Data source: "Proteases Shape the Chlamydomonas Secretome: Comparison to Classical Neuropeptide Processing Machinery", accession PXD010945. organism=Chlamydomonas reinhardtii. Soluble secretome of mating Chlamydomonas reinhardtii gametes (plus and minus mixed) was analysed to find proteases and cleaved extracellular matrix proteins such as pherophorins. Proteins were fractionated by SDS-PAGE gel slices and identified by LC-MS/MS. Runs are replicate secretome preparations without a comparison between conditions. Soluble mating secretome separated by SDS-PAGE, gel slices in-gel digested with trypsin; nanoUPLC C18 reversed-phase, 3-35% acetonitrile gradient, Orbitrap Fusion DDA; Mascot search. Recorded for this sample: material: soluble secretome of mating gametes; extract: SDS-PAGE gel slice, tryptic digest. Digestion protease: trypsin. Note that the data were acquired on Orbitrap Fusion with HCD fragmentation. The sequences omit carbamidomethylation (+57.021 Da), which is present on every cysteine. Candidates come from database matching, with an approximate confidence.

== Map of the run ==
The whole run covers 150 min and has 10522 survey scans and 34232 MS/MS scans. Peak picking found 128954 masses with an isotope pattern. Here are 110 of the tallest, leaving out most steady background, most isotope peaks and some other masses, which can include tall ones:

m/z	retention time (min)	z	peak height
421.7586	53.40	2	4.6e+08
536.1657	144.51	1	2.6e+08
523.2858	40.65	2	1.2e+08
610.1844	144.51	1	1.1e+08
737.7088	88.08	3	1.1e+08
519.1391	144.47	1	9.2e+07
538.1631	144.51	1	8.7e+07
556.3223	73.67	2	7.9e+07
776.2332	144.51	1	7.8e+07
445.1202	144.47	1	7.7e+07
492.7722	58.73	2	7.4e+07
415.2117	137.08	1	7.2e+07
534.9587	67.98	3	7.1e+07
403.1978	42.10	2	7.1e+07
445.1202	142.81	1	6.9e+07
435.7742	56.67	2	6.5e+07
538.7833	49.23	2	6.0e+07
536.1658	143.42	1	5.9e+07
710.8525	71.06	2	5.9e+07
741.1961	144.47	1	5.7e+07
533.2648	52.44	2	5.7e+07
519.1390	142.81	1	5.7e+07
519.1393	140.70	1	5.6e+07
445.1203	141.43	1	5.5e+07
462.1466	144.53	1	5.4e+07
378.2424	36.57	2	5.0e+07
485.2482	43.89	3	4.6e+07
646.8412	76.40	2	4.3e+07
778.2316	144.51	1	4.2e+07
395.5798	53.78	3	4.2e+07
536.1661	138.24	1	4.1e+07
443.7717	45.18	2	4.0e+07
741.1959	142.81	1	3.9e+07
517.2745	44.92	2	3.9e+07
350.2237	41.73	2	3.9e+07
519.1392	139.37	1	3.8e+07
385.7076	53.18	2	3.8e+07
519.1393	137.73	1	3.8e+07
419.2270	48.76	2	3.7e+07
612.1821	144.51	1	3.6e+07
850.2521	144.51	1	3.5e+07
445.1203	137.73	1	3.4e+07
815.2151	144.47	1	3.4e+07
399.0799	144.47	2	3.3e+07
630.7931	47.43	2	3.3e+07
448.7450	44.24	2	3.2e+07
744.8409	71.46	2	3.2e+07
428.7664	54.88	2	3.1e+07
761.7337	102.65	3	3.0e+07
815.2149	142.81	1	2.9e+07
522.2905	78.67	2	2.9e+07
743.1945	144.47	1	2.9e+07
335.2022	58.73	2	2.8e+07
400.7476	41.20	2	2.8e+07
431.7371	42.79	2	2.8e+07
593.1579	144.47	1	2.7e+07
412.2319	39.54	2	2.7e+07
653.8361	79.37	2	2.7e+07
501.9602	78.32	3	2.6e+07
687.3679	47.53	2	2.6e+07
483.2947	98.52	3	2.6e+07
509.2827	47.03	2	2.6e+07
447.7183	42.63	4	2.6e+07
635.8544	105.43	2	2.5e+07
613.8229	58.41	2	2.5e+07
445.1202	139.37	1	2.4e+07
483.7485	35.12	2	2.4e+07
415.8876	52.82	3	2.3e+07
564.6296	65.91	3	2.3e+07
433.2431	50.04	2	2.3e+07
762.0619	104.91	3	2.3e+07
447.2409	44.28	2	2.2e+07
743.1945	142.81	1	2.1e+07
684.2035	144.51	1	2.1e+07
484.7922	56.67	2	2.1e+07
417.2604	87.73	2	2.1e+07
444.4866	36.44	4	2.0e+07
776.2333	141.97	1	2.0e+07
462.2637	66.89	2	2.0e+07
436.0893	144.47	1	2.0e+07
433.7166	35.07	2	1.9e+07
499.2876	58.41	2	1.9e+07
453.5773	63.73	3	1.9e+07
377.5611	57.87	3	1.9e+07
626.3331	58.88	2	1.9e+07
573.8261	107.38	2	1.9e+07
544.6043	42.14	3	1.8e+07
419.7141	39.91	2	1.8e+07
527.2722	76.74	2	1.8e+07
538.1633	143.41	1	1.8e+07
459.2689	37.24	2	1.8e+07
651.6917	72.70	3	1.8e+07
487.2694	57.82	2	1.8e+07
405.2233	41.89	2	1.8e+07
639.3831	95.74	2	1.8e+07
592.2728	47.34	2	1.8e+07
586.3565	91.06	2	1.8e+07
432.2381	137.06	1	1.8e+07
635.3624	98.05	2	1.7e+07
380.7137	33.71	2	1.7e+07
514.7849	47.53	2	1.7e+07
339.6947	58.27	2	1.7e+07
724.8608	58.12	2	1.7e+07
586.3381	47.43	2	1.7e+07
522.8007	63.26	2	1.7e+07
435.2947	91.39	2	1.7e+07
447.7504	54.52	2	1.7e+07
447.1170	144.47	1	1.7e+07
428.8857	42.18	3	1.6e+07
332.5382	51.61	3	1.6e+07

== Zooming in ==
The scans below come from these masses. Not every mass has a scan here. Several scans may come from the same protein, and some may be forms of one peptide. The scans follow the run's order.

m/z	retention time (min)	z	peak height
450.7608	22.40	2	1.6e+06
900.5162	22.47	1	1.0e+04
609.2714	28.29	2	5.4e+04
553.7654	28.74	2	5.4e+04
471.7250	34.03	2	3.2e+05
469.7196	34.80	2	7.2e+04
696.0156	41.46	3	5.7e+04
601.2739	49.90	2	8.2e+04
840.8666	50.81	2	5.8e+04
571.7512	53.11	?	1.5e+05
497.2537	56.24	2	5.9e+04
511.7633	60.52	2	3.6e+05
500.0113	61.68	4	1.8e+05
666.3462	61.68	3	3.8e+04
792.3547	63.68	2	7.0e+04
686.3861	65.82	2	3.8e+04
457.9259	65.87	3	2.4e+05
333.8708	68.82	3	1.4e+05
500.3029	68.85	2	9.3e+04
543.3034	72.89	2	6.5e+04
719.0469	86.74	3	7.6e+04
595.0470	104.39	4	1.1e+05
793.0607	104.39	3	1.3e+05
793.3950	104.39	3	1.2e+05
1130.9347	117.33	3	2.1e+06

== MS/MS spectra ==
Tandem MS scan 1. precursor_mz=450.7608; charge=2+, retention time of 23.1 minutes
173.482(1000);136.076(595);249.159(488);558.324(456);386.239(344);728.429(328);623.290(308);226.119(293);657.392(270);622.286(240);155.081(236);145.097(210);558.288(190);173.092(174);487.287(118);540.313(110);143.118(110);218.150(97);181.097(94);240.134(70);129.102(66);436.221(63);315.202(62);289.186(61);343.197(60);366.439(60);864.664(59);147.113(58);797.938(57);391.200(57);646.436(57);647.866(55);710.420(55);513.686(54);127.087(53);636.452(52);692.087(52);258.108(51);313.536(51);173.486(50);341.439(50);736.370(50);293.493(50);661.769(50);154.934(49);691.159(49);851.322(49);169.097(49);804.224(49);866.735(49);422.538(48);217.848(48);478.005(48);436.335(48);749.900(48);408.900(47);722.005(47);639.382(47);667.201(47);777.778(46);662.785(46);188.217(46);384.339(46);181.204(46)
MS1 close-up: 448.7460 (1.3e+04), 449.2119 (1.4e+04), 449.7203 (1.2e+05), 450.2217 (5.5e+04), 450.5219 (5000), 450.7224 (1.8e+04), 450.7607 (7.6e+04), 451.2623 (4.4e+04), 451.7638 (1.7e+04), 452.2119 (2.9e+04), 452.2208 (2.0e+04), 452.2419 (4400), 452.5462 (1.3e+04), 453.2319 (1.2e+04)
Top hit: ATGLPTAAAK
Posterior probability: 0.99
Protein: JmjC domain-containing protein (CHLRE_03g169950v5, A0A2K3DX10)
Annotation: 558.32 (y6), 728.43 (y8), 155.08 (b2-H2O), 145.10 (a2), 173.09 (b2), 540.31 (y6-H2O), 218.15 (y2), 129.10 (y1-H2O), 315.20 (a4), 289.19 (y3), 343.20 (b4), 147.11 (y1), 710.42 (y8-H2O)

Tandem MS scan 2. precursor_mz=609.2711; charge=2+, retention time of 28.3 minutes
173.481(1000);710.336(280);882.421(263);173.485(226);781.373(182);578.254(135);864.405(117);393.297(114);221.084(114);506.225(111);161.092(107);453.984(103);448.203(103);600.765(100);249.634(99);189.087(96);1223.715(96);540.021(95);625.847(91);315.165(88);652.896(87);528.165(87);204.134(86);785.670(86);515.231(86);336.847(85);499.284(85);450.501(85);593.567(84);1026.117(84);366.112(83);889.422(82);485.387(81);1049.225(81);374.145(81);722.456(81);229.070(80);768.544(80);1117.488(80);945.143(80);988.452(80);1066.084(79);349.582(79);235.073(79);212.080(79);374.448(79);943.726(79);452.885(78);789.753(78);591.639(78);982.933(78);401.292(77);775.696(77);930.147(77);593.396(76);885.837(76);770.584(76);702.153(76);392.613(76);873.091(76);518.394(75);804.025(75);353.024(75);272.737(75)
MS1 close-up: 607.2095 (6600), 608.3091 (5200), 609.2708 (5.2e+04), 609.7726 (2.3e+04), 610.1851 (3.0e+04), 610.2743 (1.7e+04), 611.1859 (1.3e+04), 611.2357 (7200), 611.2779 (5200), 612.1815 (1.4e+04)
Top hit: TSM(ox)TAYVDEGK
Posterior probability: 0.99
Protein: Ysc84 actin-binding domain-containing protein (CHLRE_12g541600v5, A8IYW5)
Annotation: 710.34 (y6), 882.42 (y8), 781.37 (y7), 864.41 (y8-H2O), 506.23 (y9-H2O++), 161.09 (a2), 448.20 (y4), 189.09 (b2), 315.17 (y3-H2O), 204.13 (y2), 515.23 (y9++)

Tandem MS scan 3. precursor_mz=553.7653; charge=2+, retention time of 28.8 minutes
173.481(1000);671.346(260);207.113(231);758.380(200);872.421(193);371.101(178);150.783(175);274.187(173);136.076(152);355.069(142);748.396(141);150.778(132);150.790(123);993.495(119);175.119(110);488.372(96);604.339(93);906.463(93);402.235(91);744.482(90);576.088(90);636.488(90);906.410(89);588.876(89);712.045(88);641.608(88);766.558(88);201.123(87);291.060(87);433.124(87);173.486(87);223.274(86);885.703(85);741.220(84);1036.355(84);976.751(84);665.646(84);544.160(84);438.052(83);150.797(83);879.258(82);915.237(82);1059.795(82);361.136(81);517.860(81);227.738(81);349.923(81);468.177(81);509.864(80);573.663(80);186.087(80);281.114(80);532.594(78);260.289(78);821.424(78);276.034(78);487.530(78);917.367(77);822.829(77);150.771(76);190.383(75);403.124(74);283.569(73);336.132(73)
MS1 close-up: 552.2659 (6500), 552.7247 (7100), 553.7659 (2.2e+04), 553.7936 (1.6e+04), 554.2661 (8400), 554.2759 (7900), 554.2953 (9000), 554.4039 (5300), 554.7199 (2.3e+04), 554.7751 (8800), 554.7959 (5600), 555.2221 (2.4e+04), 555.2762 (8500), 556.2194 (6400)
Top hit: AYNSPNADVR
Posterior probability: 0.90
Protein: Centrosomal protein of 104 kDa (CHLRE_10g431150v5, A0A2K3D9W0)
Annotation: 671.35 (y6), 207.11 (a2), 758.38 (y7), 872.42 (y8), 274.19 (y2), 136.08 (imm. Y), 175.12 (y1)

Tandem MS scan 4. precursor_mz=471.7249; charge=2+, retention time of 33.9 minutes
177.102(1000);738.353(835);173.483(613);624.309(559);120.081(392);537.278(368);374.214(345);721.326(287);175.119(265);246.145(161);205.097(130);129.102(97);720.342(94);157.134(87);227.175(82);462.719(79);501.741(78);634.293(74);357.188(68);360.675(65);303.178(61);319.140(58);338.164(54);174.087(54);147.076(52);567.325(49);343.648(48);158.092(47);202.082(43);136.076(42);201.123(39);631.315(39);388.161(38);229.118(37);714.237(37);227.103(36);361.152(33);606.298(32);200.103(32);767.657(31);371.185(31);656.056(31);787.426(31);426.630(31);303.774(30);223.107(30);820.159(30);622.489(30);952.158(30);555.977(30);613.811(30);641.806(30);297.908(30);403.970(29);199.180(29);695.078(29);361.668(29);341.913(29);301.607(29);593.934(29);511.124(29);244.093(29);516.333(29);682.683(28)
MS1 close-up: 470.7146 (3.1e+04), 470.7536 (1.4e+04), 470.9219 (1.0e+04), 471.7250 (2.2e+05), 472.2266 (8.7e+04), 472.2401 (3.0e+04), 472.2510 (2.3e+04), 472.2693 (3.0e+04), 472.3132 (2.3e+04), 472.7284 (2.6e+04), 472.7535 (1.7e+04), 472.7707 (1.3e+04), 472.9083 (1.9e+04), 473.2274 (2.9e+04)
Top hit: GFNSYAQR
Posterior probability: 0.99
Protein: pyridoxal 5'-phosphate synthase (glutamine hydrolyzing) (CHLRE_15g643550v5, A0A2K3CWZ6)
Annotation: 177.10 (a2), 738.35 (y6), 624.31 (y5), 120.08 (imm. F), 537.28 (y4), 374.21 (y3), 721.33 (y6-NH3), 175.12 (y1), 205.10 (b2), 720.34 (y6-H2O), 462.72 (precursor-H2O++), 357.19 (y3-NH3), 360.68 (y6-H2O++), 303.18 (y2), 319.14 (b3), 174.09 (int. NS-CO), 158.09 (y1-NH3), 202.08 (int. NS), 136.08 (imm. Y), 388.16 (b4-H2O), 606.30 (y5-H2O), 200.10 (int. AQ)

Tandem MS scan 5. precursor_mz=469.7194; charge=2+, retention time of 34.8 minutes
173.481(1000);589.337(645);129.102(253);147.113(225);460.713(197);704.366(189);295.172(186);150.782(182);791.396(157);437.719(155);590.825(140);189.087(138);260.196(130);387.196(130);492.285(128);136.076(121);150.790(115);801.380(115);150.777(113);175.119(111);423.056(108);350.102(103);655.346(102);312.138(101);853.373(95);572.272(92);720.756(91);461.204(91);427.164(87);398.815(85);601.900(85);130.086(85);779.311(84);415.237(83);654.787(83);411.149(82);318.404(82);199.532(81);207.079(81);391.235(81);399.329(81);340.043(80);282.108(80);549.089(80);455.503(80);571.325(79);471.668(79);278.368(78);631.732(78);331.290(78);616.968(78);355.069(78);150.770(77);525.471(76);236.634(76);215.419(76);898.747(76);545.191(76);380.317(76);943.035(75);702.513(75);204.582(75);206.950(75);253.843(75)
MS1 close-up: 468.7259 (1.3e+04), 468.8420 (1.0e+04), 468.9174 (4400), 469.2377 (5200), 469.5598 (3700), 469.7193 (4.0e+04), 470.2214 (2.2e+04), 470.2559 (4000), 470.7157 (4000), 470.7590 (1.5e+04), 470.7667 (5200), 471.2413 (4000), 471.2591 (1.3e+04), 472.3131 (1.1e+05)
Top hit: M(ox)SDPTMIK
Posterior probability: 0.99
Protein: pyridoxal 5'-phosphate synthase (glutamine hydrolyzing) (CHLRE_15g643550v5, A0A2K3CWZ6)
Annotation: 589.34 (y5), 129.10 (y1-H2O), 147.11 (y1), 460.71 (precursor-H2O++), 704.37 (y6), 295.17 (y5++), 791.40 (y7), 437.72 (precursor-CH4SO++), 260.20 (y2), 387.20 (y7-H2O++), 492.29 (y4), 350.10 (b3), 461.20 (precursor-NH3++), 130.09 (y1-NH3), 207.08 (a2), 391.24 (y3), 571.33 (y5-H2O)

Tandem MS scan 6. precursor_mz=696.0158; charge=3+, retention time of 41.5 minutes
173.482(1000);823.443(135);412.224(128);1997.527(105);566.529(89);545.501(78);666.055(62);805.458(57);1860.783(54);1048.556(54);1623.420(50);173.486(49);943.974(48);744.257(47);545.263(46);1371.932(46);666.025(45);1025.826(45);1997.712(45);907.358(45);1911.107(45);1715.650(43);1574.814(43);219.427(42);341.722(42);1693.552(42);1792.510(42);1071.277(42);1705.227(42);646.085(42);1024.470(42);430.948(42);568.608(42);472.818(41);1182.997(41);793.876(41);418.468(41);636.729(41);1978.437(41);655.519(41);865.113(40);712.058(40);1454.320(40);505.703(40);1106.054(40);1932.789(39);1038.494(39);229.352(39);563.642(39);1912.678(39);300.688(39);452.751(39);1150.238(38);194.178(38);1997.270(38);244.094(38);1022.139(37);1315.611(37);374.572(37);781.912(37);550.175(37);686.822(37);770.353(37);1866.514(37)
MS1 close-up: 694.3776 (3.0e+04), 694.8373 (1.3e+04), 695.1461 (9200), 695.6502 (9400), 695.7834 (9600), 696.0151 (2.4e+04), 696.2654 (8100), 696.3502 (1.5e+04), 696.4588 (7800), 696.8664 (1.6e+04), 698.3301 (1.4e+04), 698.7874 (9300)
Top hit: AQPAAEATSPNPGAPPAAQPSR
Posterior probability: 0.60
Protein: EF-hand domain-containing protein (CHLRE_16g650750v5, A0A2K3CSU1), if the peptide is right
Annotation: 823.44 (y8), 412.22 (y8++), 1048.56 (y11), 943.97 (y20++), 1038.49 (b11)

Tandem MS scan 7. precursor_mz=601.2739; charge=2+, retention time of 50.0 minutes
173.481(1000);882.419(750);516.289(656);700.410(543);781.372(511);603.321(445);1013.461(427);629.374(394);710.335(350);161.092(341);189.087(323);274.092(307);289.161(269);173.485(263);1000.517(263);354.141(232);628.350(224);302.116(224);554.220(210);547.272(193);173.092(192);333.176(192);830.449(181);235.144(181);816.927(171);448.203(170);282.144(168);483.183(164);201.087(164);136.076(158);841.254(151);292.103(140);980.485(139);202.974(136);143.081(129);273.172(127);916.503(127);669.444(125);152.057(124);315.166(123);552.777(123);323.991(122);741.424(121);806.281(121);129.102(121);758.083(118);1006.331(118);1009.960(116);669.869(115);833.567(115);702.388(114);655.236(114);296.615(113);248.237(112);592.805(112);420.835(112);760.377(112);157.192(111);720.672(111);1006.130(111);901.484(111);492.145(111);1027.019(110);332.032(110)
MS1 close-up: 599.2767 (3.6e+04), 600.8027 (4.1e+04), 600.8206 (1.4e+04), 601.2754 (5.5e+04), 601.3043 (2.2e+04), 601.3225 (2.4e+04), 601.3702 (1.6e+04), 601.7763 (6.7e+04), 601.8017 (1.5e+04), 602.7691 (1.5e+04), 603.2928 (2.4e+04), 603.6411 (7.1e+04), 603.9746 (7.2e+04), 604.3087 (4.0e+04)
Relative to scan 2, the neutral mass is about 15.99 Da lighter. Recurring here: scan 2's b2, y4, y6, y7 and y8.
Top hit: TSMTAYVDEGK
Posterior probability: 0.99
Protein: Ysc84 actin-binding domain-containing protein (CHLRE_12g541600v5, A8IYW5)
Annotation: 882.42 (y8), 781.37 (y7), 1013.46 (y9), 710.34 (y6), 161.09 (a2), 189.09 (b2), 302.12 (b3-H2O), 547.27 (y5), 333.18 (y3), 448.20 (y4), 136.08 (imm. Y), 315.17 (y3-H2O), 129.10 (y1-H2O)
Further peaks fit a co-eluting peptide: EAGGGEALGGLGGR [z=2] - 201.09 (b2), 289.16 (y3), 516.29 (y6), 629.37 (y7), 700.41 (y8), 1000.52 (y12)

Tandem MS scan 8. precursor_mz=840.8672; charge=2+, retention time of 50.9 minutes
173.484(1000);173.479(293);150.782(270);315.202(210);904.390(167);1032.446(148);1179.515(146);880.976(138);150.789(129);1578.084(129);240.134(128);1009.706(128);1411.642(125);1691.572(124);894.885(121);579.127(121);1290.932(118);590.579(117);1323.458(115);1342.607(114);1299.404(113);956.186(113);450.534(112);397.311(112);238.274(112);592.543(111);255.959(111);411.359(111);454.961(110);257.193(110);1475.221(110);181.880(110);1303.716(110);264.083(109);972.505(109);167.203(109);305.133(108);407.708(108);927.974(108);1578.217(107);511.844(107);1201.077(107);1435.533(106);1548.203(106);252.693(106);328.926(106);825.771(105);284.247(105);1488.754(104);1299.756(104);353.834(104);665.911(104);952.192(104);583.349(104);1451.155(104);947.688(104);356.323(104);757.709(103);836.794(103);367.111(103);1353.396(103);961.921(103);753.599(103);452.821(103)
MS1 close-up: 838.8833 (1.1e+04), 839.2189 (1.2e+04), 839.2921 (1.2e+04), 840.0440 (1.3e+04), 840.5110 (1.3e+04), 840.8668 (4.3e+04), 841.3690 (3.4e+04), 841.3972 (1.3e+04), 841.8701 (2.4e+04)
Top hit: ASVDEFQEEDDTPAK
Posterior probability: 0.90
Protein: EF-hand domain-containing protein (CHLRE_16g650750v5, A0A2K3CSU1)
Annotation: 315.20 (y3), 904.39 (y8), 1032.45 (y9), 1179.52 (y10), 240.13 (b3-H2O)

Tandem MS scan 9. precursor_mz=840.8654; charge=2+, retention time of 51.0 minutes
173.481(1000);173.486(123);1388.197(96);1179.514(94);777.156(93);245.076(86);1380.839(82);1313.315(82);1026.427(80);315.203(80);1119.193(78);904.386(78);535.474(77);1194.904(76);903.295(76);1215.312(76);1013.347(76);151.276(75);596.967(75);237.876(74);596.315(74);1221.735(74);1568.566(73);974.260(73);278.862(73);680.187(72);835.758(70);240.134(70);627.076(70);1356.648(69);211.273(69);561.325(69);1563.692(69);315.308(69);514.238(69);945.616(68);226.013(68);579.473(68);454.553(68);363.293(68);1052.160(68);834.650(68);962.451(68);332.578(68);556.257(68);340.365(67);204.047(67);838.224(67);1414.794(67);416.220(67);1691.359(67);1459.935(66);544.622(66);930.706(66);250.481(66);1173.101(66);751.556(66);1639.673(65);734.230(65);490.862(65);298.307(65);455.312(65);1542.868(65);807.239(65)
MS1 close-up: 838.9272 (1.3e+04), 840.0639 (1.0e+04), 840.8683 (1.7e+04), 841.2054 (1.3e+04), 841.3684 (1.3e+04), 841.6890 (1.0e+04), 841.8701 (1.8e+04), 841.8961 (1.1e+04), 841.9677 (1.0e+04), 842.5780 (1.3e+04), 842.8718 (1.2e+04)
Same precursor as scan 8 and at about the same time. Recurring here: that scan's y3, y8 and y10.
Top hit: ASVDEFQEEDDTPAK
Posterior probability: 0.60
Protein: EF-hand domain-containing protein (CHLRE_16g650750v5, A0A2K3CSU1), if the peptide is right
Annotation: 1179.51 (y10), 315.20 (y3), 904.39 (y8), 240.13 (b3-H2O)

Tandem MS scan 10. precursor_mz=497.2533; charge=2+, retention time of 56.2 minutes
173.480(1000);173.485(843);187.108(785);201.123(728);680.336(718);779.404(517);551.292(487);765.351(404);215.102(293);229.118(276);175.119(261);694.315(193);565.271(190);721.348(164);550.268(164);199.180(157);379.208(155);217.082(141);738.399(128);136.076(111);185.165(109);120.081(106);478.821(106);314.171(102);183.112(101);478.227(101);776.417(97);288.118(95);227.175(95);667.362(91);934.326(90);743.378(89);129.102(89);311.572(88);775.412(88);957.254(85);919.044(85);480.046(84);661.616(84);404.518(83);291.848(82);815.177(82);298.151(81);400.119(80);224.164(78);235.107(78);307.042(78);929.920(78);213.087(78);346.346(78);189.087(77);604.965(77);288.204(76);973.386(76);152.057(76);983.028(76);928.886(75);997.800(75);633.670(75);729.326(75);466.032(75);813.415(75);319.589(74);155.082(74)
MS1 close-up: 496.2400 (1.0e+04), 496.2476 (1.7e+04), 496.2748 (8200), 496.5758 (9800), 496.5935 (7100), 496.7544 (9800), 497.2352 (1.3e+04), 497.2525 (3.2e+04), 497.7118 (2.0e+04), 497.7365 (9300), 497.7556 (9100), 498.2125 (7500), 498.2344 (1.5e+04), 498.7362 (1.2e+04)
Top hit: DVVEASFAR
Posterior probability: 0.95
Protein: Nicotinamide phosphoribosyltransferase (NPT1, D9I2J1)
Annotation: 187.11 (a2), 680.34 (y6), 779.40 (y7), 551.29 (y5), 215.10 (b2), 175.12 (y1), 120.08 (imm. F), 314.17 (b3), 288.12 (int. EAS)
Further peaks fit a co-eluting peptide: DIAEADFGR [z=2] - 229.12 (b2), 379.21 (y3), 565.27 (y5), 694.32 (y6), 765.35 (y7)

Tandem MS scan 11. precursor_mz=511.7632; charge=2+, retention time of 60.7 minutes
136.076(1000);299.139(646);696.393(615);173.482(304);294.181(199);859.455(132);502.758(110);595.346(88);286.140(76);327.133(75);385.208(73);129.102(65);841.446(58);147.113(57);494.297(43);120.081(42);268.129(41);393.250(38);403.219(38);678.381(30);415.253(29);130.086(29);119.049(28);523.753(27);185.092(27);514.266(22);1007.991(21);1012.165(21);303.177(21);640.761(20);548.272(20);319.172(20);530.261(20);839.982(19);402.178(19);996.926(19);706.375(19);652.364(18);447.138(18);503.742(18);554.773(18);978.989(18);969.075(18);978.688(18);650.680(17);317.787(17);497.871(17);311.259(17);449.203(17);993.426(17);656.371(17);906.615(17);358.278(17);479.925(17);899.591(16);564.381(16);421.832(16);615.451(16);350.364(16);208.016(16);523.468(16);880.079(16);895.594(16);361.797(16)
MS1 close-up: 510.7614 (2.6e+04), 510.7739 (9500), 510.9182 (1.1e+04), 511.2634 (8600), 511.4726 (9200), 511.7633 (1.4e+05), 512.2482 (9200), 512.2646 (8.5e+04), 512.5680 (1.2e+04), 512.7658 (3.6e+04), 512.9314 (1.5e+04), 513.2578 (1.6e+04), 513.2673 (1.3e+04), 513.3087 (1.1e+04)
Top hit: YYTTTVFK
Posterior probability: 0.99
Protein: Uncharacterized protein (CHLRE_02g104850v5, A0A2K3E2L4)
Annotation: 136.08 (imm. Y), 299.14 (a2), 696.39 (y6), 294.18 (y2), 859.46 (y7), 502.76 (precursor-H2O++), 595.35 (y5), 327.13 (b2), 129.10 (y1-H2O), 841.45 (y7-H2O), 147.11 (y1), 494.30 (y4), 120.08 (imm. F), 393.25 (y3), 403.22 (int. TTTV), 678.38 (y6-H2O), 130.09 (y1-NH3)

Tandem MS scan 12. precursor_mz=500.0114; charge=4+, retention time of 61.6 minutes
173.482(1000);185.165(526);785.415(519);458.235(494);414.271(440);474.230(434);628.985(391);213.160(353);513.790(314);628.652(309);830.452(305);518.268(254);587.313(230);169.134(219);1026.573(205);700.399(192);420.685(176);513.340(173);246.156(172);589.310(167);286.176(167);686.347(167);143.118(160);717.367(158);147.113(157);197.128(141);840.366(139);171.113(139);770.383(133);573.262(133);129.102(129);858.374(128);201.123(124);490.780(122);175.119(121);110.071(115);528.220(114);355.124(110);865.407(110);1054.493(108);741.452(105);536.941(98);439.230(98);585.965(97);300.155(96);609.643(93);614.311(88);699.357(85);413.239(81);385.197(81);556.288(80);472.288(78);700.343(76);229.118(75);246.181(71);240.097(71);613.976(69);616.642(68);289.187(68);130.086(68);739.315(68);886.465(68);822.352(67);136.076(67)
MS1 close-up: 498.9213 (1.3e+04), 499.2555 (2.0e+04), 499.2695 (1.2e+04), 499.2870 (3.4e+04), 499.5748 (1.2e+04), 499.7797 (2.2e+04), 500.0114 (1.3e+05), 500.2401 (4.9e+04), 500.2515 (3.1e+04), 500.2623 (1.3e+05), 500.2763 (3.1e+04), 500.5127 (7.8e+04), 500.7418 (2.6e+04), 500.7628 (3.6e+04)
Top hit: LGAFHDQTTPVIQHYAAK
Posterior probability: 0.99
Protein: adenylate kinase (CHLRE_12g557600v5, A0A2K3D5Q3)
Annotation: 628.99 (y17+++ M+1), 513.79 (y9++), 628.65 (y17+++), 830.45 (y7), 1026.57 (y9), 589.31 (y5), 143.12 (a2), 717.37 (y6), 147.11 (y1), 171.11 (b2), 129.10 (y1-H2O), 201.12 (y2-NH3), 110.07 (imm. H), 528.22 (int. FHDQ), 536.94 (y14+++), 585.97 (y15+++), 609.64 (y16+++), 700.34 (y6-NH3), 289.19 (y3), 130.09 (y1-NH3), 136.08 (imm. Y)
Further peaks fit a co-eluting peptide: LGELLPSDR [z=2] - 175.12 (y1), 300.16 (b3), 413.24 (b4), 474.23 (y4), 587.31 (y5), 700.40 (y6), 886.47 (y8)

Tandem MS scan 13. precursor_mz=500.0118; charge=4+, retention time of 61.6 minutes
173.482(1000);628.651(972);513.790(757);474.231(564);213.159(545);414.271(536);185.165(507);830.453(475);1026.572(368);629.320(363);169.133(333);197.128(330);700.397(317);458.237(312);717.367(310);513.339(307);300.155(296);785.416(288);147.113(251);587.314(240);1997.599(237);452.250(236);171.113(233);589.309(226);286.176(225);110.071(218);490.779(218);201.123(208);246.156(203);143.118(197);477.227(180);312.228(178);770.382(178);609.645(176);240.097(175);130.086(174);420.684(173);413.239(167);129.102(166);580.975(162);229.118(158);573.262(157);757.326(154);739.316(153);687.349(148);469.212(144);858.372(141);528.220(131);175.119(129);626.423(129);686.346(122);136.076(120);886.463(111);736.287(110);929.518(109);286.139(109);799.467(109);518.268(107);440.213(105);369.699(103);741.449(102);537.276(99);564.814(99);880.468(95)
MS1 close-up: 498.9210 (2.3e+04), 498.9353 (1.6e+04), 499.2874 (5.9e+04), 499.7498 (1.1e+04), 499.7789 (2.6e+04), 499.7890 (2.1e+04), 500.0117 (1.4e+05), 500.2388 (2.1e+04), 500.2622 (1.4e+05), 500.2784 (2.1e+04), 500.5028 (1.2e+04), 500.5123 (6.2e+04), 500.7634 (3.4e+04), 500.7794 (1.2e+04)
Same precursor as scan 12 and at about the same time. The peaks in common include scan 12's y1, y5, y6, y7, y9, y9++, y16+++ and y17+++.
Top hit: LGAFHDQTTPVIQHYAAK
Posterior probability: 0.99
Protein: adenylate kinase (CHLRE_12g557600v5, A0A2K3D5Q3)
Annotation: 628.65 (y17+++), 513.79 (y9++), 830.45 (y7), 1026.57 (y9), 717.37 (y6), 147.11 (y1), 452.25 (y4), 171.11 (b2), 589.31 (y5), 110.07 (imm. H), 201.12 (y2-NH3), 143.12 (a2), 477.23 (b9-H2O++), 609.65 (y16+++), 130.09 (y1-NH3), 129.10 (y1-H2O), 528.22 (int. FHDQ), 136.08 (imm. Y), 929.52 (y8)
Further peaks fit a co-eluting peptide: LGELLPSDR [z=2] - 175.12 (y1), 300.16 (b3), 413.24 (b4), 474.23 (y4), 587.31 (y5), 700.40 (y6), 886.46 (y8)

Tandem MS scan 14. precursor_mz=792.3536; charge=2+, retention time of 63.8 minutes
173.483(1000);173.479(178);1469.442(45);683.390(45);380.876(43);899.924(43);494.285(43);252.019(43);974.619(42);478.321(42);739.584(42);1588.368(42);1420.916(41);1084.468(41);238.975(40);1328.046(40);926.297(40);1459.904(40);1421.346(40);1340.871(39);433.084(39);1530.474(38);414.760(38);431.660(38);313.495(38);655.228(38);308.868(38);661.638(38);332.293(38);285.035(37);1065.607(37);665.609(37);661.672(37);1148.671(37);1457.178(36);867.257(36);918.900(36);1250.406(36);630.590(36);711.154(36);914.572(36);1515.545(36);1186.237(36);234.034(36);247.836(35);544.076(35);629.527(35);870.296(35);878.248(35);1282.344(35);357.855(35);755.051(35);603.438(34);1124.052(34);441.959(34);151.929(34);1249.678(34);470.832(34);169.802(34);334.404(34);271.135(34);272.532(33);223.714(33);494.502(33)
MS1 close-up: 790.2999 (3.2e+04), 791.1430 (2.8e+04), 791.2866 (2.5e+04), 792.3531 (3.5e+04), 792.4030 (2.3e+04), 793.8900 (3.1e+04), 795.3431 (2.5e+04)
Top hit: DAEALGDM(ox)AGEYVAR
Posterior probability: 0.55
Protein: Centrosomal protein of 104 kDa (CHLRE_10g431150v5, A0A2K3D9W0), if the peptide is right
Annotation: 1084.47 (y10)

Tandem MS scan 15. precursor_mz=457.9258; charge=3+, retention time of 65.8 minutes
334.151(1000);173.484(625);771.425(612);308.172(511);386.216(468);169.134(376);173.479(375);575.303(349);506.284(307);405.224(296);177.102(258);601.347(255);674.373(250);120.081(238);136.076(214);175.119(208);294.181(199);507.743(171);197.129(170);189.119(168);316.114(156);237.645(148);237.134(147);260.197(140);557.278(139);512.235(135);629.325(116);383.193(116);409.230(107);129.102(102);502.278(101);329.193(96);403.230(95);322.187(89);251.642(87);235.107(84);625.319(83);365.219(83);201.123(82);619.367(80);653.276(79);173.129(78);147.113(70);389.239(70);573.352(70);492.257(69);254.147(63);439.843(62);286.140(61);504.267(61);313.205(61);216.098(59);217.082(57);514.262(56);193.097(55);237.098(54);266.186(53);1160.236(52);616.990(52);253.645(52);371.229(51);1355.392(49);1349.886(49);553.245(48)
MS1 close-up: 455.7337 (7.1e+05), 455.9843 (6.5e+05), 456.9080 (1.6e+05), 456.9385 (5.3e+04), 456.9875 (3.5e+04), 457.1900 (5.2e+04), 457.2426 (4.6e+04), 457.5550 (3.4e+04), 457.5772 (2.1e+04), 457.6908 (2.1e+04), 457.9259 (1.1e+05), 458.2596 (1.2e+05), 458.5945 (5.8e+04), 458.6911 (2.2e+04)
Top hit: VHAPPVPVADELK
Posterior probability: 0.99
Protein: Ysc84 actin-binding domain-containing protein (CHLRE_12g541600v5, A8IYW5)
Annotation: 771.43 (y7), 308.17 (b3), 386.22 (y7++), 575.30 (y5), 405.22 (b4), 601.35 (b6), 674.37 (y6), 294.18 (int. PPV), 316.11 (int. ADE), 237.13 (b2), 260.20 (y2), 512.24 (int. PVADE), 383.19 (int. PVAD), 129.10 (y1-H2O), 502.28 (b5), 251.64 (b5++), 625.32 (int. PVADEL), 365.22 (int. APPV), 147.11 (y1), 389.24 (y3), 573.35 (a6), 286.14 (int. VAD), 504.27 (y4), 371.23 (y3-H2O)

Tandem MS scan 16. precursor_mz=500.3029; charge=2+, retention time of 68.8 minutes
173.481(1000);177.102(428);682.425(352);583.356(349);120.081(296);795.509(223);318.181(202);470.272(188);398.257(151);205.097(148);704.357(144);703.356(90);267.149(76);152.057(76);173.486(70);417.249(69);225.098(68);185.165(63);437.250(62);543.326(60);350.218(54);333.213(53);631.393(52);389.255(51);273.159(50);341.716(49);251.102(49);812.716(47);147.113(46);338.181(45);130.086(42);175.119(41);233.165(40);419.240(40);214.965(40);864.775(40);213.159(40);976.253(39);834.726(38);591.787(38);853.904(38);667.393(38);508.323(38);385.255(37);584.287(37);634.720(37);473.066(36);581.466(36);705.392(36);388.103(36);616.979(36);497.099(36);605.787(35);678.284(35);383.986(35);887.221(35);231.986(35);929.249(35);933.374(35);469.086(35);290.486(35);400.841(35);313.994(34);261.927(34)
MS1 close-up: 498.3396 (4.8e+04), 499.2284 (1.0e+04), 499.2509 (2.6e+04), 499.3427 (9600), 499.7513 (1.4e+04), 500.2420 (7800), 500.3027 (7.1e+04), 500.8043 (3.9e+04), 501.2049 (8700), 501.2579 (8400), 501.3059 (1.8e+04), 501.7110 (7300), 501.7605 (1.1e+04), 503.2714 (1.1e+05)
Top hit: GFLVLHSVK
Posterior probability: 0.99
Protein: Ysc84 actin-binding domain-containing protein (CHLRE_12g541600v5, A8IYW5)
Annotation: 177.10 (a2), 682.43 (y6), 583.36 (y5), 120.08 (imm. F), 795.51 (y7), 318.18 (b3), 470.27 (y4), 398.26 (y7++), 205.10 (b2), 417.25 (b4), 225.10 (int. HS), 185.17 (int. LV-CO), 437.25 (int. VLHS), 350.22 (int. VLH), 333.21 (y3), 389.26 (y7-H2O++), 341.72 (y6++), 147.11 (y1), 338.18 (int. LHS), 130.09 (y1-NH3), 213.16 (int. LV), 667.39 (b6)

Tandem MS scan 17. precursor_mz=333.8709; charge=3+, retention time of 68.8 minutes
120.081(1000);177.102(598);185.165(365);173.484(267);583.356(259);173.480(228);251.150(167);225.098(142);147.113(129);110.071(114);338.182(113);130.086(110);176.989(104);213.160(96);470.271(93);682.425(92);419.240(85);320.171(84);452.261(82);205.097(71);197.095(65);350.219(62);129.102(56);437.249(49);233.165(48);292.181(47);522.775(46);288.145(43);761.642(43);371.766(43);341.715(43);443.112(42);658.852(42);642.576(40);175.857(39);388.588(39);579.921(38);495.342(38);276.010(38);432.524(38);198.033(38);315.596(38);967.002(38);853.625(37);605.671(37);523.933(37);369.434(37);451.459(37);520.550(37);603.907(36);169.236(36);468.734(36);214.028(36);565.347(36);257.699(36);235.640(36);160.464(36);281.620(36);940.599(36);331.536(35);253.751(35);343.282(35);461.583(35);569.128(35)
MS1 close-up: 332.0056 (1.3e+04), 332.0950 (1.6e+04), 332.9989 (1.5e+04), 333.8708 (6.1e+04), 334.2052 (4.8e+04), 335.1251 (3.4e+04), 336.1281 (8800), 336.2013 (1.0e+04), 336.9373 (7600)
The same neutral mass as scan 16, at another charge and at about the same time. Recurring here: that scan's b2, y1, y4, y5, y6 and y6++.
Top hit: GFLVLHSVK
Posterior probability: 0.99
Protein: Ysc84 actin-binding domain-containing protein (CHLRE_12g541600v5, A8IYW5)
Annotation: 120.08 (imm. F), 177.10 (a2), 185.17 (int. LV-CO), 583.36 (y5), 251.15 (int. LH), 225.10 (int. HS), 147.11 (y1), 110.07 (imm. H), 338.18 (int. LHS), 130.09 (y1-NH3), 213.16 (int. LV), 470.27 (y4), 682.43 (y6), 320.17 (int. LHS-H2O), 452.26 (y4-H2O), 205.10 (b2), 350.22 (int. VLH), 129.10 (y1-H2O), 437.25 (int. VLHS), 292.18 (y5++), 341.72 (y6++), 565.35 (y5-H2O), 235.64 (y4++)

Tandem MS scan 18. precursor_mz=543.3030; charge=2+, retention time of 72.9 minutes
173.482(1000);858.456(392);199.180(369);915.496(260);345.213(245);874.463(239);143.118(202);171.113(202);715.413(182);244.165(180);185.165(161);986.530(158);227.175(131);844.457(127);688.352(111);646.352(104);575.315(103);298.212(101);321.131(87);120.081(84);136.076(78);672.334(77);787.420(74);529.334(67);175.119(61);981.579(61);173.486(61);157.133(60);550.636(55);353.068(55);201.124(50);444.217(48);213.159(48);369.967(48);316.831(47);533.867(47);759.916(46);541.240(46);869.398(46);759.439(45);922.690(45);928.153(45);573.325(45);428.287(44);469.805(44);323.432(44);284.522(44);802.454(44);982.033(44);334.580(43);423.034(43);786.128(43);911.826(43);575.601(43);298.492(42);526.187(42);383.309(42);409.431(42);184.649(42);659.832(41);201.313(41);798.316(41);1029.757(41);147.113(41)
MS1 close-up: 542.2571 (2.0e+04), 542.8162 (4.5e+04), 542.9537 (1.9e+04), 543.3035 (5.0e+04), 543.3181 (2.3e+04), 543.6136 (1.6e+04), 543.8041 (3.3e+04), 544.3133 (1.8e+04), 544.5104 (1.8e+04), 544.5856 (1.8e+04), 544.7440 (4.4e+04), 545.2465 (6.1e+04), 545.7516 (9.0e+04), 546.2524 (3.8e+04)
Top hit: VAAEWTALPK
Posterior probability: 0.99
Protein: Nicotinamide phosphoribosyltransferase (NPT1, D9I2J1)
Annotation: 915.50 (y8), 143.12 (a2), 171.11 (b2), 715.41 (y6), 244.17 (y2), 986.53 (y9), 844.46 (y7), 529.33 (y5), 428.29 (y4), 147.11 (y1)

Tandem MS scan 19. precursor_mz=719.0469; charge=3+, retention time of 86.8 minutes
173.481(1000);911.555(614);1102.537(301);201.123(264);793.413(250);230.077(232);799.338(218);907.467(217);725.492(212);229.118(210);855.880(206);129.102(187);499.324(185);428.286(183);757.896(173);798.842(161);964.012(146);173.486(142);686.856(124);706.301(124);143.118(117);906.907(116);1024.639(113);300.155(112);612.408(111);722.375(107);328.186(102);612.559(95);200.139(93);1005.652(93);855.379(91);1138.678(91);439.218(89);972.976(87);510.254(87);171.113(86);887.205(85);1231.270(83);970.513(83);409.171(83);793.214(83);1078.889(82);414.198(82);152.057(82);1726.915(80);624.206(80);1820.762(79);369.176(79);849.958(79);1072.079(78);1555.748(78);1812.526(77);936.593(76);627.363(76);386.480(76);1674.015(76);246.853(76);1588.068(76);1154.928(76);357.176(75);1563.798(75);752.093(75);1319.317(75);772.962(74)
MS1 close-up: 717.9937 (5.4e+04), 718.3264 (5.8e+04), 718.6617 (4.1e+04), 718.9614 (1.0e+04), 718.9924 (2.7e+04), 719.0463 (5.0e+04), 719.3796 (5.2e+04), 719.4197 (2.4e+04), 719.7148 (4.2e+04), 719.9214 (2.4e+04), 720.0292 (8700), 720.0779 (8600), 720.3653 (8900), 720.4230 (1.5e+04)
Top hit: EVLDLAAAAAKPGVTTDELDR
Posterior probability: 0.90
Protein: Methionine aminopeptidase (CHLRE_06g279750v5, A8J1Z0)
Annotation: 1102.54 (y10), 201.12 (a2), 793.41 (y16++), 907.47 (y18++), 229.12 (b2), 757.90 (y15++), 964.01 (y19++), 686.86 (y13++), 300.16 (int. DLA), 722.38 (y14++), 328.19 (int. VLD), 439.22 (b4-H2O), 849.96 (y17++)

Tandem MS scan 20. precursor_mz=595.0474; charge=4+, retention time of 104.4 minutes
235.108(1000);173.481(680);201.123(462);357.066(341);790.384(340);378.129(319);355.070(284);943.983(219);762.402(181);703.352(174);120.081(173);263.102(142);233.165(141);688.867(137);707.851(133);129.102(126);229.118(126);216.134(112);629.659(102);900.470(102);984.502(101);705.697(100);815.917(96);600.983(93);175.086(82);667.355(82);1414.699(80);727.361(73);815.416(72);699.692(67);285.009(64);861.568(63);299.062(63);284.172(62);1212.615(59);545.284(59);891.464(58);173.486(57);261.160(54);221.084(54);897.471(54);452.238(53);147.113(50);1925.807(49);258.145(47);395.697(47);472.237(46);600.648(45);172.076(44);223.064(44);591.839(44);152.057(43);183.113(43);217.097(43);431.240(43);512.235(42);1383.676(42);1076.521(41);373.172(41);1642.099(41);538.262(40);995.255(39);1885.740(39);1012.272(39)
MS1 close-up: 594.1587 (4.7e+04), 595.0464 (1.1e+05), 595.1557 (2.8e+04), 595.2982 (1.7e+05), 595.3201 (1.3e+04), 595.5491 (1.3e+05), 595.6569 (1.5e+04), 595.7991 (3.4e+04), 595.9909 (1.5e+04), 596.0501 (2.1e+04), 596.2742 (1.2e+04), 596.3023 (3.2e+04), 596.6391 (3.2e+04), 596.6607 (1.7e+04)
Top hit: DFDLSGLSKPLEGDLSGTNFHK
Posterior probability: 0.99
Protein: Ysc84 actin-binding domain-containing protein (CHLRE_12g541600v5, A8IYW5)
Annotation: 235.11 (a2), 201.12 (int. LS), 790.38 (y7), 378.13 (b3), 943.98 (y18++), 703.35 (y6), 120.08 (imm. F), 263.10 (b2), 707.85 (y13++), 129.10 (y1-H2O), 229.12 (int. DL), 216.13 (int. SK), 629.66 (y18+++), 900.47 (y17++), 705.70 (y20+++), 815.92 (y15++ M+1), 600.98 (y17+++ M+1), 667.36 (y19+++), 1414.70 (y13), 815.42 (y15++), 284.17 (y2), 545.28 (y4), 891.46 (y17-H2O++), 452.24 (y8++), 147.11 (y1), 258.15 (int. LSG), 395.70 (y7++), 472.24 (y13+++), 600.65 (y17+++), 183.11 (int. LS-H2O), 431.24 (y3), 512.24 (int. PLEGD), 373.17 (int. DLSG), 538.26 (y10++)

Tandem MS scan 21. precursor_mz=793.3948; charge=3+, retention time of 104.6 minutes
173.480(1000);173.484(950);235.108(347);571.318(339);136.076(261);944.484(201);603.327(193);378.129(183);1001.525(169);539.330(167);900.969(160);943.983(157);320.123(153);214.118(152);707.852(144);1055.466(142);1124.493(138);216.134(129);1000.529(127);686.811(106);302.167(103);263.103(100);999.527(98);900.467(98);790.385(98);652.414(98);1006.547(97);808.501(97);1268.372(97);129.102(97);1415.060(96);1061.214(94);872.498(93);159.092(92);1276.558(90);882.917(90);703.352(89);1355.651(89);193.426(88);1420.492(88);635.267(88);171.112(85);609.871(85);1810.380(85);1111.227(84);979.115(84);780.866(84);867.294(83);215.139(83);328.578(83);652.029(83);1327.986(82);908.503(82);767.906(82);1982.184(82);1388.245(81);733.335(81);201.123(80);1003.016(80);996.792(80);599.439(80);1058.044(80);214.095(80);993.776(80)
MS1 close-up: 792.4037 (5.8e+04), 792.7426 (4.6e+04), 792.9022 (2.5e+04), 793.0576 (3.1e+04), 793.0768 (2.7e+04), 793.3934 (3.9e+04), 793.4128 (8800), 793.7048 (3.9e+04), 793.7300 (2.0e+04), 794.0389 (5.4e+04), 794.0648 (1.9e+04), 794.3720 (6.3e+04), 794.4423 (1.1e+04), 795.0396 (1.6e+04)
Top hit: DFDLSGLSKPLEGDLSGTNFHK at M+1
Posterior probability: 0.90
Protein: Ysc84 actin-binding domain-containing protein (CHLRE_12g541600v5, A8IYW5)
Annotation: 235.11 (a2), 944.48 (y18++ M+1), 378.13 (b3), 900.97 (y17++ M+1), 943.98 (y18++), 707.85 (y13++), 1000.53 (y19++), 263.10 (b2), 900.47 (y17++), 790.39 (y7), 129.10 (y1-H2O), 703.35 (y6), 635.27 (b6), 1058.04 (y20++)

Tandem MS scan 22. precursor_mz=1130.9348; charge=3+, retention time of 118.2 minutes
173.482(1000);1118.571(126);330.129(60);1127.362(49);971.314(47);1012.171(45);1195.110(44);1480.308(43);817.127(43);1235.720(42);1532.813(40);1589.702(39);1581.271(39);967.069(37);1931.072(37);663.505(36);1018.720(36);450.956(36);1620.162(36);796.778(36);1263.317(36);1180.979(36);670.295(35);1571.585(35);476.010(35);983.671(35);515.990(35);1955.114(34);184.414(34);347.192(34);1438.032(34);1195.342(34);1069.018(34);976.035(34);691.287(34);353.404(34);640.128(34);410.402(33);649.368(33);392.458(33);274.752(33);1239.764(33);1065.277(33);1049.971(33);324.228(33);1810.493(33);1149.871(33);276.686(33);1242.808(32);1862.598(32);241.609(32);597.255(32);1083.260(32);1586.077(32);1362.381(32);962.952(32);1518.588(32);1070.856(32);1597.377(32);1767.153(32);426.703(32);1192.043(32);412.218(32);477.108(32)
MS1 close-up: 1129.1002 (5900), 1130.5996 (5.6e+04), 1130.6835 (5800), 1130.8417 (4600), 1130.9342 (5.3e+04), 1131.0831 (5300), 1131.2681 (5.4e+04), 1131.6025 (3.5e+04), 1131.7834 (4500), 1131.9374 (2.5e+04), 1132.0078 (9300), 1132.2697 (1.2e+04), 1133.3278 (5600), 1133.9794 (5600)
Top hit: no confident match

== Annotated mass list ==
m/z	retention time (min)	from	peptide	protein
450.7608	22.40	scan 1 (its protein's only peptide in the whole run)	ATGLPTAAAK	JmjC domain-containing protein (A0A2K3DX10) (rests on one peptide)
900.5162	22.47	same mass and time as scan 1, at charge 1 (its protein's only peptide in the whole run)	ATGLPTAAAK	JmjC domain-containing protein (A0A2K3DX10) (rests on one peptide)
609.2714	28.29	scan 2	TSM(ox)TAYVDEGK	Ysc84 actin-binding domain-containing protein (A8IYW5)
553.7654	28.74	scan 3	AYNSPNADVR	Centrosomal protein of 104 kDa (A0A2K3D9W0)
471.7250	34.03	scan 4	GFNSYAQR	pyridoxal 5'-phosphate synthase (glutamine hydrolyzing) (A0A2K3CWZ6)
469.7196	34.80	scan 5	M(ox)SDPTMIK	pyridoxal 5'-phosphate synthase (glutamine hydrolyzing) (A0A2K3CWZ6)
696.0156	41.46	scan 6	AQPAAEATSPNPGAPPAAQPSR (uncertain)	EF-hand domain-containing protein (A0A2K3CSU1), if the peptide is right
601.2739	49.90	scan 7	TSMTAYVDEGK	Ysc84 actin-binding domain-containing protein (A8IYW5)
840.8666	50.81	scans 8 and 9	ASVDEFQEEDDTPAK	EF-hand domain-containing protein (A0A2K3CSU1)
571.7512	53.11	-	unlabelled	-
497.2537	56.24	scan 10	DVVEASFAR	NPT1
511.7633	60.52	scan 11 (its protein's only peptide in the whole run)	YYTTTVFK	Uncharacterized protein (A0A2K3E2L4) (rests on one peptide)
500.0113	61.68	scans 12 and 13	LGAFHDQTTPVIQHYAAK	adenylate kinase (A0A2K3D5Q3)
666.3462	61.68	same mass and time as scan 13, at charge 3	LGAFHDQTTPVIQHYAAK	adenylate kinase (A0A2K3D5Q3)
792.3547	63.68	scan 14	DAEALGDM(ox)AGEYVAR (uncertain)	Centrosomal protein of 104 kDa (A0A2K3D9W0), if the peptide is right
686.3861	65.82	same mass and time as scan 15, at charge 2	VHAPPVPVADELK	Ysc84 actin-binding domain-containing protein (A8IYW5)
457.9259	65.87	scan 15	VHAPPVPVADELK	Ysc84 actin-binding domain-containing protein (A8IYW5)
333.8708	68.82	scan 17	GFLVLHSVK	Ysc84 actin-binding domain-containing protein (A8IYW5)
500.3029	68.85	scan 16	GFLVLHSVK	Ysc84 actin-binding domain-containing protein (A8IYW5)
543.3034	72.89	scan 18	VAAEWTALPK	NPT1
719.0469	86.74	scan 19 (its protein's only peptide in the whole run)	EVLDLAAAAAKPGVTTDELDR	Methionine aminopeptidase (A8J1Z0) (rests on one peptide)
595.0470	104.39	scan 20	DFDLSGLSKPLEGDLSGTNFHK	Ysc84 actin-binding domain-containing protein (A8IYW5)
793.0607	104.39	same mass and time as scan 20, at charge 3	DFDLSGLSKPLEGDLSGTNFHK	Ysc84 actin-binding domain-containing protein (A8IYW5)
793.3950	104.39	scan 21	DFDLSGLSKPLEGDLSGTNFHK at M+1	Ysc84 actin-binding domain-containing protein (A8IYW5)
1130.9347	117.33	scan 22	unlabelled	-

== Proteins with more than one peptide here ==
- Scans 2, 7, 15, 16, 17, 20 and 21: 4 peptides of Ysc84 actin-binding domain-containing protein (CHLRE_12g541600v5, A8IYW5). These scans cover residues 26-47 and 123-155 of its 255 residues.
- Scans 4 and 5: 2 peptides of pyridoxal 5'-phosphate synthase (glutamine hydrolyzing) (CHLRE_15g643550v5, A0A2K3CWZ6). These scans cover residues 64-71 and 287-294 of its 296 residues.
- Scans 10 and 18: 2 peptides of Nicotinamide phosphoribosyltransferase (NPT1, D9I2J1). These scans cover residues 200-208 and 506-515 of its 543 residues.